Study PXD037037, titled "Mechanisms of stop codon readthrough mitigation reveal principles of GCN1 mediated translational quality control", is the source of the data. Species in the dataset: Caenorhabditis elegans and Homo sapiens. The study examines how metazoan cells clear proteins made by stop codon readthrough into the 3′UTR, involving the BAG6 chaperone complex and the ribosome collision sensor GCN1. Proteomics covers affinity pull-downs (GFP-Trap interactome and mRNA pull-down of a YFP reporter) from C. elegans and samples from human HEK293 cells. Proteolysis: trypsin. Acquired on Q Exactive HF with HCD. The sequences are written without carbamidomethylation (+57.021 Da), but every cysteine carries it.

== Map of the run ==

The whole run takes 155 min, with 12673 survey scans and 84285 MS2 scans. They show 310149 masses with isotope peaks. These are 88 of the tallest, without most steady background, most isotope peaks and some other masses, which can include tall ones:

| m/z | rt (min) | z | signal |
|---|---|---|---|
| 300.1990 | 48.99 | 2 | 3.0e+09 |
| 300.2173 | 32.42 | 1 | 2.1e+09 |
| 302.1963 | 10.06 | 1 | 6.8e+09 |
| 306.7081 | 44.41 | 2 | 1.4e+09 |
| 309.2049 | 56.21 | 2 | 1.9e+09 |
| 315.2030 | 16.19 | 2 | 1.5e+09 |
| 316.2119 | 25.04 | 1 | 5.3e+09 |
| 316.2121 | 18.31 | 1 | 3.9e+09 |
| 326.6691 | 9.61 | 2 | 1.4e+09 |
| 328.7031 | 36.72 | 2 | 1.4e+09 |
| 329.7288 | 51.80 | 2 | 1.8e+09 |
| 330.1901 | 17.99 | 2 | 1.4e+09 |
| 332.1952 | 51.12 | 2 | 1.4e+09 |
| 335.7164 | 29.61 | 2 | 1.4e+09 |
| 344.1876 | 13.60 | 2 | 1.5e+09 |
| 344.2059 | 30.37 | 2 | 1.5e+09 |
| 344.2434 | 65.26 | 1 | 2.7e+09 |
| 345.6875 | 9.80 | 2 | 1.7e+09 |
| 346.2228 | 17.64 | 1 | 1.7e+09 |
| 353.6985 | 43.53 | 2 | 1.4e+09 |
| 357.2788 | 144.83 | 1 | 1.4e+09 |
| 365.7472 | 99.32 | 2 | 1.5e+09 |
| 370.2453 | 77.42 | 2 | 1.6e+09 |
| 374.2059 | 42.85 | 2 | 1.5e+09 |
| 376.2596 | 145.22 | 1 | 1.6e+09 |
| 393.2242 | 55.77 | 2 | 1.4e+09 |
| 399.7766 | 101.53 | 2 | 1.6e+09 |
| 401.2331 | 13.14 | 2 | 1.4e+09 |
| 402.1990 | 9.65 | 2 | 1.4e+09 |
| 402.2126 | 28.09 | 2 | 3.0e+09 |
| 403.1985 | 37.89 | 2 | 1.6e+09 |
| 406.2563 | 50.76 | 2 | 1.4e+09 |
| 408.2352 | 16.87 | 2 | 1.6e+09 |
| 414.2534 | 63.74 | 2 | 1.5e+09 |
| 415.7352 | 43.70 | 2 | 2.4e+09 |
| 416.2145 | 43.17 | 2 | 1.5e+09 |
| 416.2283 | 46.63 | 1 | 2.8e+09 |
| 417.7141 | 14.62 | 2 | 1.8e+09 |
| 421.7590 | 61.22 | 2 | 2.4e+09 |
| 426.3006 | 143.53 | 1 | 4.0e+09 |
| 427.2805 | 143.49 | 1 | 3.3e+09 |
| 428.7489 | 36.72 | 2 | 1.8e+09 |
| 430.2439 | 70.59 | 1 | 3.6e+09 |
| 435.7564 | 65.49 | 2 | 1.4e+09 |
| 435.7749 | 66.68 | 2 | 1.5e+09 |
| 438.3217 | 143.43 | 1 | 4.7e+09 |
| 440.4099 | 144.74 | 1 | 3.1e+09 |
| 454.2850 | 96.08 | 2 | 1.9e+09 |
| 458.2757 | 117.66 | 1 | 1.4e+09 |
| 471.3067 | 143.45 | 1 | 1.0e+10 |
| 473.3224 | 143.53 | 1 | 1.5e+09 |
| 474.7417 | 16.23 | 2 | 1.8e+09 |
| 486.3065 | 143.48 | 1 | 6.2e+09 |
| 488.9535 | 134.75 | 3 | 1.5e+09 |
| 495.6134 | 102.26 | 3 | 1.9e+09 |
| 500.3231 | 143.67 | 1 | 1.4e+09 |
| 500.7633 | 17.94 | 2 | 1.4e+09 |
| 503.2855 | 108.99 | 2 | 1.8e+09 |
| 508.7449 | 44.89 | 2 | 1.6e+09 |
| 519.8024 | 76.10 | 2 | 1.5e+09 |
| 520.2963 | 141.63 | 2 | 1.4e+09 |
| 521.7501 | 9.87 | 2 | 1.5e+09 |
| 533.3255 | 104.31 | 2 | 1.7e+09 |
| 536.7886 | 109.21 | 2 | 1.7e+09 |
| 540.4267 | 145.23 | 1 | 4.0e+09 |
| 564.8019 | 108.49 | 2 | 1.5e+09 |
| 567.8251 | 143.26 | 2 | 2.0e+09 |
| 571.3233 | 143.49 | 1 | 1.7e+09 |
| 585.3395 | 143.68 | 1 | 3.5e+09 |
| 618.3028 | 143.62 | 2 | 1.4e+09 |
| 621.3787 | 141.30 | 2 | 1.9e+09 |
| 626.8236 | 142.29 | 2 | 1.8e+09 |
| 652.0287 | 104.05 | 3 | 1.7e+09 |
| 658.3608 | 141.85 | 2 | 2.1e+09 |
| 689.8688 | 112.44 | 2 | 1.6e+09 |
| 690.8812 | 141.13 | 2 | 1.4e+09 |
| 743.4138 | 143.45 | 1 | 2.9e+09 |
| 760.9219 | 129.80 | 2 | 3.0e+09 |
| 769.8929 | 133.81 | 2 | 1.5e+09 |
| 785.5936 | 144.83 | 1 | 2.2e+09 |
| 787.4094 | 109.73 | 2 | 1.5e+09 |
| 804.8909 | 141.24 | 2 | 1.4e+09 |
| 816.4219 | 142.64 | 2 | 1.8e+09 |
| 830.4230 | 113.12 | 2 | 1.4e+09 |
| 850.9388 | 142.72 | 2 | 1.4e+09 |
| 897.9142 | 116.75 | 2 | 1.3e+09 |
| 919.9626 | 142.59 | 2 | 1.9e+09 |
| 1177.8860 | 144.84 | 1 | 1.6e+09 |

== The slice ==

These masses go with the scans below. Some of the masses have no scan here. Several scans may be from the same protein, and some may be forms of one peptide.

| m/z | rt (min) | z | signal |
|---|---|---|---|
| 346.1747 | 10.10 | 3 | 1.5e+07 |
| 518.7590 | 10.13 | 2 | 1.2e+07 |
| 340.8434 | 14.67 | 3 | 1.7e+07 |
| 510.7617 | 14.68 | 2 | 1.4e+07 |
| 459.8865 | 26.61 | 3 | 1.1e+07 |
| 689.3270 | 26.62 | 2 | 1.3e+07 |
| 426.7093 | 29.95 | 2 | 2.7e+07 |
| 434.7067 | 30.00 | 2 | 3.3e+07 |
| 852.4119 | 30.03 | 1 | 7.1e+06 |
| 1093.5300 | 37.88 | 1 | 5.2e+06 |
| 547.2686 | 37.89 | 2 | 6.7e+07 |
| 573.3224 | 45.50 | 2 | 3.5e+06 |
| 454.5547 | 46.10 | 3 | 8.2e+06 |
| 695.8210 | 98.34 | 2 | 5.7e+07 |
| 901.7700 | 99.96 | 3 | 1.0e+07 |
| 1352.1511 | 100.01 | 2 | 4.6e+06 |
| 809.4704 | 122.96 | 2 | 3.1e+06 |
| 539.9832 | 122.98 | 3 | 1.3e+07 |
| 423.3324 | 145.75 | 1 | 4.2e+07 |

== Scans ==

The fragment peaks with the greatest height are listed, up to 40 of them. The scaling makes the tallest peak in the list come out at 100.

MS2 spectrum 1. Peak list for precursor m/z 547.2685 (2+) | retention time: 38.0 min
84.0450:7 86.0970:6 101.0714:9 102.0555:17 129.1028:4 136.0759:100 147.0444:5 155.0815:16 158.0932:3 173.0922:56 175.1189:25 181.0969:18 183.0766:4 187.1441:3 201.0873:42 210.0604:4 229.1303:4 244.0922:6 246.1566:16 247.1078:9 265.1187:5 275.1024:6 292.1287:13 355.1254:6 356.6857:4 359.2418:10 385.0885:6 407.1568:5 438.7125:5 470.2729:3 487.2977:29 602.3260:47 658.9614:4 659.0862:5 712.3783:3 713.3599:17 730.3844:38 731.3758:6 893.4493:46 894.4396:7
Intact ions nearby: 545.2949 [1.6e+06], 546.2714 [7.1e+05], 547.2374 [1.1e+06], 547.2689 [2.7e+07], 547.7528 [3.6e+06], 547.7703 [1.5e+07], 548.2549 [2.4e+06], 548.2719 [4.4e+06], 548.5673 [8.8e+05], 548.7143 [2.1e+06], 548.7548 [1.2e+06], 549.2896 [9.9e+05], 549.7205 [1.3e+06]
Likeliest peptide: AEYQDQLAR (confident)
Source protein: ATPase family AAA domain-containing protein 3 (atad-3, Q20748)
Identified fragments:
m/z 84.0450: immonium E-H2O
m/z 86.0970: immonium L/I
m/z 101.0714: immonium Q
m/z 102.0555: immonium E
m/z 136.0759: immonium Y
m/z 158.0932: y1-NH3+
m/z 173.0922: a2+
m/z 175.1189: y1+
m/z 183.0766: b2-H2O+
m/z 201.0873: b2+
m/z 229.1303: y2-NH3+
m/z 244.0922: QD internal
m/z 246.1566: y2+
m/z 292.1287: YQ internal
m/z 359.2418: y3+
m/z 407.1568: YQD internal
m/z 438.7125: y7-NH3++
m/z 470.2729: y4-NH3+
m/z 487.2977: y4+
m/z 602.3260: y5+
m/z 712.3783: y6-H2O+
m/z 713.3599: y6-NH3+
m/z 730.3844: y6+
m/z 893.4493: y7+

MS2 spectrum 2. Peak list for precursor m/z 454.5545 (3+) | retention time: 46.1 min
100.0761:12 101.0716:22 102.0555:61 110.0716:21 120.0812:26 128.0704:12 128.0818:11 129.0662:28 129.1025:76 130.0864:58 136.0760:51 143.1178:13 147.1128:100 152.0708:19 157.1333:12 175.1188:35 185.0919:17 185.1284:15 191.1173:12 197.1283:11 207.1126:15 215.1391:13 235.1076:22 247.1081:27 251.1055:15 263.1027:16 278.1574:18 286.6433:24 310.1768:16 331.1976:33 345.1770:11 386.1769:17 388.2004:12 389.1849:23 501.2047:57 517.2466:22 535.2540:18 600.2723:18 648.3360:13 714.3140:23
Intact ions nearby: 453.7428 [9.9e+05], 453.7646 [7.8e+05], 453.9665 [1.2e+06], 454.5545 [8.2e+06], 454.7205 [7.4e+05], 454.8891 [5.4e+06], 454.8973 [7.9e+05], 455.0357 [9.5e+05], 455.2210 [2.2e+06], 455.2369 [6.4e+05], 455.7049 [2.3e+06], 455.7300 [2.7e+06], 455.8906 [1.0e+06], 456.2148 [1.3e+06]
Likeliest peptide: DNRDVNLEQMK (confident)
Source protein: ATPase family AAA domain-containing protein 3 (atad-3, Q20748)
Identified fragments:
m/z 101.0716: immonium Q
m/z 102.0555: immonium E
m/z 129.1025: y1-H2O+
m/z 130.0864: y1-NH3+
m/z 147.1128: y1+
m/z 251.1055: b4++
m/z 386.1769: b3+
m/z 388.2004: y3-H2O+
m/z 389.1849: y3-NH3+
m/z 501.2047: b4+
m/z 517.2466: y4-H2O+
m/z 535.2540: y4+
m/z 600.2723: b5+
m/z 648.3360: y5+
m/z 714.3140: b6+

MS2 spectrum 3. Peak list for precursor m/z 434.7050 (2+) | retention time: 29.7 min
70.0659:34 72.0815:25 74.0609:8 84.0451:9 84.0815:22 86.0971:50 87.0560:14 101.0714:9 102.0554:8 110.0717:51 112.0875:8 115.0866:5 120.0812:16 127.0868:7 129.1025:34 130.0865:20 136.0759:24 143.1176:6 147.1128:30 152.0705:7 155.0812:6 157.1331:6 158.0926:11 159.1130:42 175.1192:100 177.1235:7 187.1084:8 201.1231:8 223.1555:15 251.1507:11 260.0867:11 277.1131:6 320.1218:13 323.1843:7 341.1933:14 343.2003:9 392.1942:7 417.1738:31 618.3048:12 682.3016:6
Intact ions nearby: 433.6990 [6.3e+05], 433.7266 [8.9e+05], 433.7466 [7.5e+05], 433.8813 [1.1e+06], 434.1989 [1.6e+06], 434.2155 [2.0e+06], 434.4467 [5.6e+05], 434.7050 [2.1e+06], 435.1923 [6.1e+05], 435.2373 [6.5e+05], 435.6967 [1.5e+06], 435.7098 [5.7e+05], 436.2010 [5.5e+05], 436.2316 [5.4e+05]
Likeliest peptide: SVQM[+15.9949]MTR (likely); alternatively SVQMM[+15.9949]TR (unlikely)
Source protein: ATPase family AAA domain-containing protein 3 (atad-3, Q20748)
Identified fragments (best match):
m/z 72.0815: immonium V
m/z 74.0609: immonium T
m/z 84.0451: immonium Q-NH3
m/z 101.0714: immonium Q
m/z 112.0875: immonium R-NH3
m/z 158.0926: y1-NH3+
m/z 159.1130: a2+
m/z 175.1192: y1+
m/z 187.1084: b2+
m/z 618.3048: y5-CH4SO+
m/z 682.3016: y5+

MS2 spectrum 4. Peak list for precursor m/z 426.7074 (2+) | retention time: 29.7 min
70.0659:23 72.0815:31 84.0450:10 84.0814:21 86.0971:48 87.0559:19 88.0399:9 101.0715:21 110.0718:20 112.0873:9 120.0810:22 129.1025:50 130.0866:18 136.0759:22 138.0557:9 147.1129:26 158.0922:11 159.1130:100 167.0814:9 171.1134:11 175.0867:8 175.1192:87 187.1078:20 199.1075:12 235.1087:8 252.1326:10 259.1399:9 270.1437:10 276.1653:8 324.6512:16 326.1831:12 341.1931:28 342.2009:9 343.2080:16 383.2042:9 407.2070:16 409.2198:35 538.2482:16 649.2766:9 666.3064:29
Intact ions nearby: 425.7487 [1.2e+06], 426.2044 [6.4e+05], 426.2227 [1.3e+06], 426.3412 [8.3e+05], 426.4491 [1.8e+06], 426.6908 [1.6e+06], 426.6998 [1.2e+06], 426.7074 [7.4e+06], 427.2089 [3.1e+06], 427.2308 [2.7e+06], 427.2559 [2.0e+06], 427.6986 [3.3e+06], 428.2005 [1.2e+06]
Likeliest peptide: SVQMMTR (confident)
Source protein: ATPase family AAA domain-containing protein 3 (atad-3, Q20748)
Identified fragments:
m/z 72.0815: immonium V
m/z 84.0450: immonium Q-NH3
m/z 101.0715: immonium Q
m/z 112.0873: immonium R-NH3
m/z 158.0922: y1-NH3+
m/z 159.1130: a2+
m/z 175.1192: y1+
m/z 187.1078: b2+
m/z 259.1399: y2-NH3+
m/z 276.1653: y2+
m/z 324.6512: y5-H2O++
m/z 407.2070: y3+
m/z 538.2482: y4+
m/z 649.2766: y5-NH3+
m/z 666.3064: y5+

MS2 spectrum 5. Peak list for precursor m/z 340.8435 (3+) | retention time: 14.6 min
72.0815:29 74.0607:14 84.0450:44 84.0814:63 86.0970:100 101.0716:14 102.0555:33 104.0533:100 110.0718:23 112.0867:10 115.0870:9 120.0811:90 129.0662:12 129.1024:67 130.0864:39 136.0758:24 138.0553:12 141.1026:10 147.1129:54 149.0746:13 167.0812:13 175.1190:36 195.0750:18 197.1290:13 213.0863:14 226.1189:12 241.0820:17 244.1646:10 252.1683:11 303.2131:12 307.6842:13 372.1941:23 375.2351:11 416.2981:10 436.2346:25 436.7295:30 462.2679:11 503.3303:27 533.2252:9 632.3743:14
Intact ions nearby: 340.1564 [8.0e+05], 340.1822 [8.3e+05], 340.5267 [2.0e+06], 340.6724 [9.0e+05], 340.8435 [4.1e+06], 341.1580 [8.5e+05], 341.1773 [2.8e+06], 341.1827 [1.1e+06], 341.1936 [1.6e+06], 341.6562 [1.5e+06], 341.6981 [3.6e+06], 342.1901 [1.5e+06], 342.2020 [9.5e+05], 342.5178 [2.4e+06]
Likeliest peptide: MQEESLRK (confident)
Source protein: ATPase family AAA domain-containing protein 3 (atad-3, Q20748)
Identified fragments:
m/z 74.0607: y1++
m/z 84.0450: immonium E-H2O
m/z 84.0814: immonium K-NH3
m/z 86.0970: immonium L/I
m/z 101.0716: immonium Q
m/z 102.0555: immonium E
m/z 104.0533: immonium M
m/z 112.0867: immonium R-NH3
m/z 129.1024: y1-H2O+
m/z 130.0864: y1-NH3+
m/z 147.1129: y1+
m/z 252.1683: y4++
m/z 303.2131: y2+
m/z 307.6842: y5-H2O++
m/z 416.2981: y3+
m/z 436.2346: y7-H2O++
m/z 436.7295: y7-NH3++
m/z 503.3303: y4+
m/z 632.3743: y5+

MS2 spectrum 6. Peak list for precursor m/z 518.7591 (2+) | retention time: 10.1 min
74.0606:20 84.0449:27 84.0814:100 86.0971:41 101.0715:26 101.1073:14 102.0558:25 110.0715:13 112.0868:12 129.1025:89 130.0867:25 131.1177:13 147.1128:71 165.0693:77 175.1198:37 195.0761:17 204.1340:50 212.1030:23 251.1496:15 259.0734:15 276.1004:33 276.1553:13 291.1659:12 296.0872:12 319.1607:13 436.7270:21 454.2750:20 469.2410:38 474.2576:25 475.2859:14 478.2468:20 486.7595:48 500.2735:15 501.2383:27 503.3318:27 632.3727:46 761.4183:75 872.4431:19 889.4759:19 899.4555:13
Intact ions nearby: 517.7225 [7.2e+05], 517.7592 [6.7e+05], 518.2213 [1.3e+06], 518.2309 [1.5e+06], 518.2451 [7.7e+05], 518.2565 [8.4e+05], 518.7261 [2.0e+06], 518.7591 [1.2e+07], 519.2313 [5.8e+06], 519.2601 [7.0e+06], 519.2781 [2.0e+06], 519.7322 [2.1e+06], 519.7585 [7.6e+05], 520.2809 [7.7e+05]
Relative to scan 5, the neutral mass is about 15.99 Da heavier. Shared peaks include scan 5's y1+, y4+ and y5+.
Likeliest peptide: M[+15.9949]QEESLRK (confident)
Source protein: ATPase family AAA domain-containing protein 3 (atad-3, Q20748)
Identified fragments:
m/z 84.0449: immonium E-H2O
m/z 84.0814: immonium K-NH3
m/z 86.0971: immonium L/I
m/z 101.0715: immonium Q
m/z 101.1073: immonium K
m/z 102.0558: immonium E
m/z 112.0868: immonium R-NH3
m/z 129.1025: y1-H2O+
m/z 130.0867: y1-NH3+
m/z 147.1128: y1+
m/z 212.1030: b2-CH4SO+
m/z 259.0734: b2-NH3+
m/z 276.1004: b2+
m/z 436.7270: y7-NH3++
m/z 486.7595: prec-CH4SO++
m/z 503.3318: y4+
m/z 632.3727: y5+
m/z 761.4183: y6+
m/z 872.4431: y7-NH3+
m/z 889.4759: y7+

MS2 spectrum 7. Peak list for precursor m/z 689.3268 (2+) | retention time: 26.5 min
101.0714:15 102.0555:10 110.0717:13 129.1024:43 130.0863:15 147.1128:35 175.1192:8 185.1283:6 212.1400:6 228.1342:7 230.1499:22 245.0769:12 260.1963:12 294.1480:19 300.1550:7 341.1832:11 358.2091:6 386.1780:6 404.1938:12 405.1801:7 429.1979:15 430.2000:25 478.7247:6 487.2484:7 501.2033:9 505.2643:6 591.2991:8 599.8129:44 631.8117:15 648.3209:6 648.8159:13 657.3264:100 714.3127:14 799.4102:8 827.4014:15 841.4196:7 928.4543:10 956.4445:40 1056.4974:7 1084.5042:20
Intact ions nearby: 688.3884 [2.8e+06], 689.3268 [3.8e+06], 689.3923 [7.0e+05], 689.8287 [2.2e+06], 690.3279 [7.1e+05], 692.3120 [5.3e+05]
Compared with scan 2, this peptide measures about 16.00 Da heavier. The peaks in common include scan 2's b3+, b4+, b6+ and y1+.
Likeliest peptide: DNRDVNLEQM[+15.9949]K (confident)
Source protein: ATPase family AAA domain-containing protein 3 (atad-3, Q20748)
Identified fragments:
m/z 101.0714: immonium Q
m/z 102.0555: immonium E
m/z 129.1024: y1-H2O+
m/z 130.0863: y1-NH3+
m/z 147.1128: y1+
m/z 230.1499: y2-CH4SO+
m/z 294.1480: y2+
m/z 358.2091: y3-CH4SO+
m/z 386.1780: b3+
m/z 404.1938: y3-H2O+
m/z 405.1801: y3-NH3+
m/z 478.7247: b8++
m/z 487.2484: y4-CH4SO+
m/z 501.2033: b4+
m/z 599.8129: y10-CH4SO++
m/z 631.8117: y10++
m/z 657.3264: prec-CH4SO++
m/z 714.3127: b6+
m/z 799.4102: a7+
m/z 827.4014: b7+
m/z 928.4543: a8+
m/z 956.4445: b8+
m/z 1084.5042: b9+

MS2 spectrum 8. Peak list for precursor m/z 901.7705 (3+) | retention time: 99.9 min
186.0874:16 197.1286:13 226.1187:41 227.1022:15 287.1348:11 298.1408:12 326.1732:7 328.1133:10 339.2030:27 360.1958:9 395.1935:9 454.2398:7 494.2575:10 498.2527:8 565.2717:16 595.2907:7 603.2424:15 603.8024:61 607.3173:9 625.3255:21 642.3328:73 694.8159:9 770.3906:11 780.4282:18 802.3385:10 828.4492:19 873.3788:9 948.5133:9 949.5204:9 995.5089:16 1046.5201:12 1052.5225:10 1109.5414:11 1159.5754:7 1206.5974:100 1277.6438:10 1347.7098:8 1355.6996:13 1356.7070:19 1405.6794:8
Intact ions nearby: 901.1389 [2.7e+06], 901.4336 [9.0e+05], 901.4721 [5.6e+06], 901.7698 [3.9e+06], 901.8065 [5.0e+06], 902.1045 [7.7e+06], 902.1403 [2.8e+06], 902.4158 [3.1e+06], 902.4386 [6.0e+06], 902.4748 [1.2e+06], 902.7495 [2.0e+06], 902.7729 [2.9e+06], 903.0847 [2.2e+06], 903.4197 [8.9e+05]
Likeliest peptide: NATPQIPDDFQAGAAPGGPQQPGQGQR (probable)
Source protein: ATPase family AAA domain-containing protein 3 (atad-3, Q20748)
Identified fragments:
m/z 186.0874: b2+
m/z 226.1187: PQ internal
m/z 287.1348: b3+
m/z 326.1732: IPD internal
m/z 328.1133: PDD internal
m/z 339.2030: PQI internal
m/z 360.1958: y3+
m/z 498.2527: y9++
m/z 565.2717: PGGPQQ internal
m/z 595.2907: y12-NH3++
m/z 603.2424: PDDFQ internal
m/z 603.8024: y12++
m/z 607.3173: b6-H2O+
m/z 625.3255: b6+
m/z 642.3328: y6+
m/z 770.3906: y7+
m/z 995.5089: y9+
m/z 1052.5225: y10+
m/z 1109.5414: y11+
m/z 1206.5974: y12+
m/z 1277.6438: y13+
m/z 1405.6794: y15+

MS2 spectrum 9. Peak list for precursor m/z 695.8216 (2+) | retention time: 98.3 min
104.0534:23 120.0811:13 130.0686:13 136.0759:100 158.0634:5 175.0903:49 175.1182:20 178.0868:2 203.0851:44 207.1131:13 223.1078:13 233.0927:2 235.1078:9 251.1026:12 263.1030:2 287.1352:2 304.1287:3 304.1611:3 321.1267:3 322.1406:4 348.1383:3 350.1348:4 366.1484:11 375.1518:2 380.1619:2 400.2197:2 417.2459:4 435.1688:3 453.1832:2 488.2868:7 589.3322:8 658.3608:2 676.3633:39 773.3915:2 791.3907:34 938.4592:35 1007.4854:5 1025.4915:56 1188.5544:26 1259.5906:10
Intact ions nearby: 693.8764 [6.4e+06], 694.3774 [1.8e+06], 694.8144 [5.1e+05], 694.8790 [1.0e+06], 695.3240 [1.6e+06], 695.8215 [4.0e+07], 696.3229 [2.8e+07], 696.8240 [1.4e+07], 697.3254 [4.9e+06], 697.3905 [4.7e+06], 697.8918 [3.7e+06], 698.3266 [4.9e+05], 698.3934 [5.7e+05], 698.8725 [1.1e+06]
Likeliest peptide: MAYSFDSTALER (confident)
Source protein: ATPase family AAA domain-containing protein 3 (atad-3, Q20748)
Identified fragments:
m/z 104.0534: immonium M
m/z 120.0811: immonium F
m/z 136.0759: immonium Y
m/z 175.0903: a2+
m/z 175.1182: y1+
m/z 203.0851: b2+
m/z 207.1131: AY-CO internal
m/z 223.1078: YS-CO internal
m/z 233.0927: YS-H2O internal
m/z 235.1078: AY internal
m/z 251.1026: YS internal
m/z 263.1030: FD internal
m/z 287.1352: y2-NH3+
m/z 304.1287: AYS-H2O internal
m/z 304.1611: y2+
m/z 322.1406: AYS internal
m/z 348.1383: b3-H2O+
m/z 350.1348: SFD internal
m/z 366.1484: b3+
m/z 375.1518: DSTA internal
m/z 400.2197: y3-NH3+
m/z 417.2459: y3+
m/z 435.1688: b4-H2O+
m/z 453.1832: b4+
m/z 488.2868: y4+
m/z 589.3322: y5+
m/z 676.3633: y6+
m/z 791.3907: y7+
m/z 938.4592: y8+
m/z 1007.4854: y9-H2O+
m/z 1025.4915: y9+
m/z 1188.5544: y10+
m/z 1259.5906: y11+

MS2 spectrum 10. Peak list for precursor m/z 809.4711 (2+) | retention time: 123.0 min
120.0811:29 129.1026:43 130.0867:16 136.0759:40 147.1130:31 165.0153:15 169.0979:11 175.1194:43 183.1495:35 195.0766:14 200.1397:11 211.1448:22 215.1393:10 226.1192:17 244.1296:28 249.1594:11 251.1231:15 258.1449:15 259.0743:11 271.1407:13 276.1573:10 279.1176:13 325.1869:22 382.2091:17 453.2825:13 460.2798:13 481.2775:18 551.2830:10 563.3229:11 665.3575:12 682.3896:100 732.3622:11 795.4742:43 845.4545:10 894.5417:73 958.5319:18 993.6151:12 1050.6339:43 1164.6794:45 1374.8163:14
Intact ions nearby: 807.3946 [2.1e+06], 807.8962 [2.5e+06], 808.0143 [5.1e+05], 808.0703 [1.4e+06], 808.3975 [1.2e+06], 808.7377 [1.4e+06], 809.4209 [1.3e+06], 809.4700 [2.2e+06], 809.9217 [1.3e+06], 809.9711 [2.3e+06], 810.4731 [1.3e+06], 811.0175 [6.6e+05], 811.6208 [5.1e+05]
Likeliest peptide: KDPLNGVVLPPALER (confident)
Source protein: ATPase family AAA domain-containing protein 3 (atad-3, Q20748)
Identified fragments:
m/z 169.0979: PA internal
m/z 175.1194: y1+
m/z 183.1495: PL-CO internal
m/z 211.1448: PL internal
m/z 226.1192: b2-H2O+
m/z 244.1296: b2+
m/z 271.1407: NGV internal
m/z 325.1869: PLN internal
m/z 382.2091: PLNG internal
m/z 481.2775: PLNGV internal
m/z 551.2830: b5-NH3+
m/z 665.3575: y6-NH3+
m/z 682.3896: y6+
m/z 795.4742: y7+
m/z 894.5417: y8+
m/z 993.6151: y9+
m/z 1050.6339: y10+
m/z 1164.6794: y11+
m/z 1374.8163: y13+

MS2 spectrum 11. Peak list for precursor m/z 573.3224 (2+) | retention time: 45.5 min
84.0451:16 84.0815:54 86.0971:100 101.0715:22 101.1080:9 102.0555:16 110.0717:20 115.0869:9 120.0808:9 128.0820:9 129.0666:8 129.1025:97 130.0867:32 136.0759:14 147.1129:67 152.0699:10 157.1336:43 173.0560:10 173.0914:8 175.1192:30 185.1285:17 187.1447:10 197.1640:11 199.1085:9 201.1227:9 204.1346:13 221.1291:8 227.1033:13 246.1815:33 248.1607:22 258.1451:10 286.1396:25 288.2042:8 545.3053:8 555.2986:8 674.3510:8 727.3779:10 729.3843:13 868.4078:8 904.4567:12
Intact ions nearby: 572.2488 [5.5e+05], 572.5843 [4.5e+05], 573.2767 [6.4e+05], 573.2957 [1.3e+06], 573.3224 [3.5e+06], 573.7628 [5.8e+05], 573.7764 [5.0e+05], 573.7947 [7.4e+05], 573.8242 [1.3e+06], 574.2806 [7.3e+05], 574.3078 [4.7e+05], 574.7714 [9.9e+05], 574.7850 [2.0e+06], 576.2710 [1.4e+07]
Likeliest peptide: KIEAQLANMK (possible)
Source protein: ATPase family AAA domain-containing protein 3 (atad-3, Q20748), if the peptide is right
Identified fragments:
m/z 84.0451: immonium E-H2O
m/z 84.0815: immonium K-NH3
m/z 86.0971: immonium L/I
m/z 101.0715: immonium Q
m/z 101.1080: a1+
m/z 102.0555: immonium E
m/z 129.1025: y1-H2O+
m/z 130.0867: y1-NH3+
m/z 147.1129: y1+
m/z 904.4567: y8+

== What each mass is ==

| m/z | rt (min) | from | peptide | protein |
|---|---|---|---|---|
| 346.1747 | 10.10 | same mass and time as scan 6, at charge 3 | M[+15.9949]QEESLRK | atad-3 |
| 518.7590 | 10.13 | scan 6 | M[+15.9949]QEESLRK | atad-3 |
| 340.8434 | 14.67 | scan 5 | MQEESLRK | atad-3 |
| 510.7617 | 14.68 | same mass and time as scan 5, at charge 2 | MQEESLRK | atad-3 |
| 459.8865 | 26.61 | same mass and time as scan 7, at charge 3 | DNRDVNLEQM[+15.9949]K | atad-3 |
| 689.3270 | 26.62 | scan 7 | DNRDVNLEQM[+15.9949]K | atad-3 |
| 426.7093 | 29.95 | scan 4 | SVQMMTR | atad-3 |
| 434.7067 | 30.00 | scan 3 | SVQM[+15.9949]MTR (site uncertain) | atad-3 |
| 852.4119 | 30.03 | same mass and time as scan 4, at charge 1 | SVQMMTR | atad-3 |
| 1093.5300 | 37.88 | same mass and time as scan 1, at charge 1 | AEYQDQLAR | atad-3 |
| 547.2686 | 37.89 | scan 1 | AEYQDQLAR | atad-3 |
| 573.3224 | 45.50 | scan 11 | KIEAQLANMK (uncertain) | atad-3, if the peptide is right |
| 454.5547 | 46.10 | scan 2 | DNRDVNLEQMK | atad-3 |
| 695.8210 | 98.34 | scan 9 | MAYSFDSTALER | atad-3 |
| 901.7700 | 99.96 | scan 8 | NATPQIPDDFQAGAAPGGPQQPGQGQR | atad-3 |
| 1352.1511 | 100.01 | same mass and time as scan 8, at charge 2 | NATPQIPDDFQAGAAPGGPQQPGQGQR | atad-3 |
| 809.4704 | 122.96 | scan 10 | KDPLNGVVLPPALER | atad-3 |
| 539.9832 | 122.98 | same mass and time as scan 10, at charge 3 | KDPLNGVVLPPALER | atad-3 |
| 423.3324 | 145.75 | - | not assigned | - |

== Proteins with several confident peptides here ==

- Scans 1, 2, 3, 4, 5, 6, 7, 8, 9 and 10: 7 peptides of ATPase family AAA domain-containing protein 3 (atad-3, Q20748). These scans cover residues 10-36, 43-54, 127-135, 148-155, 199-209, 300-306 and 309-323 of its 595 residues. Scan 11 may belong here too.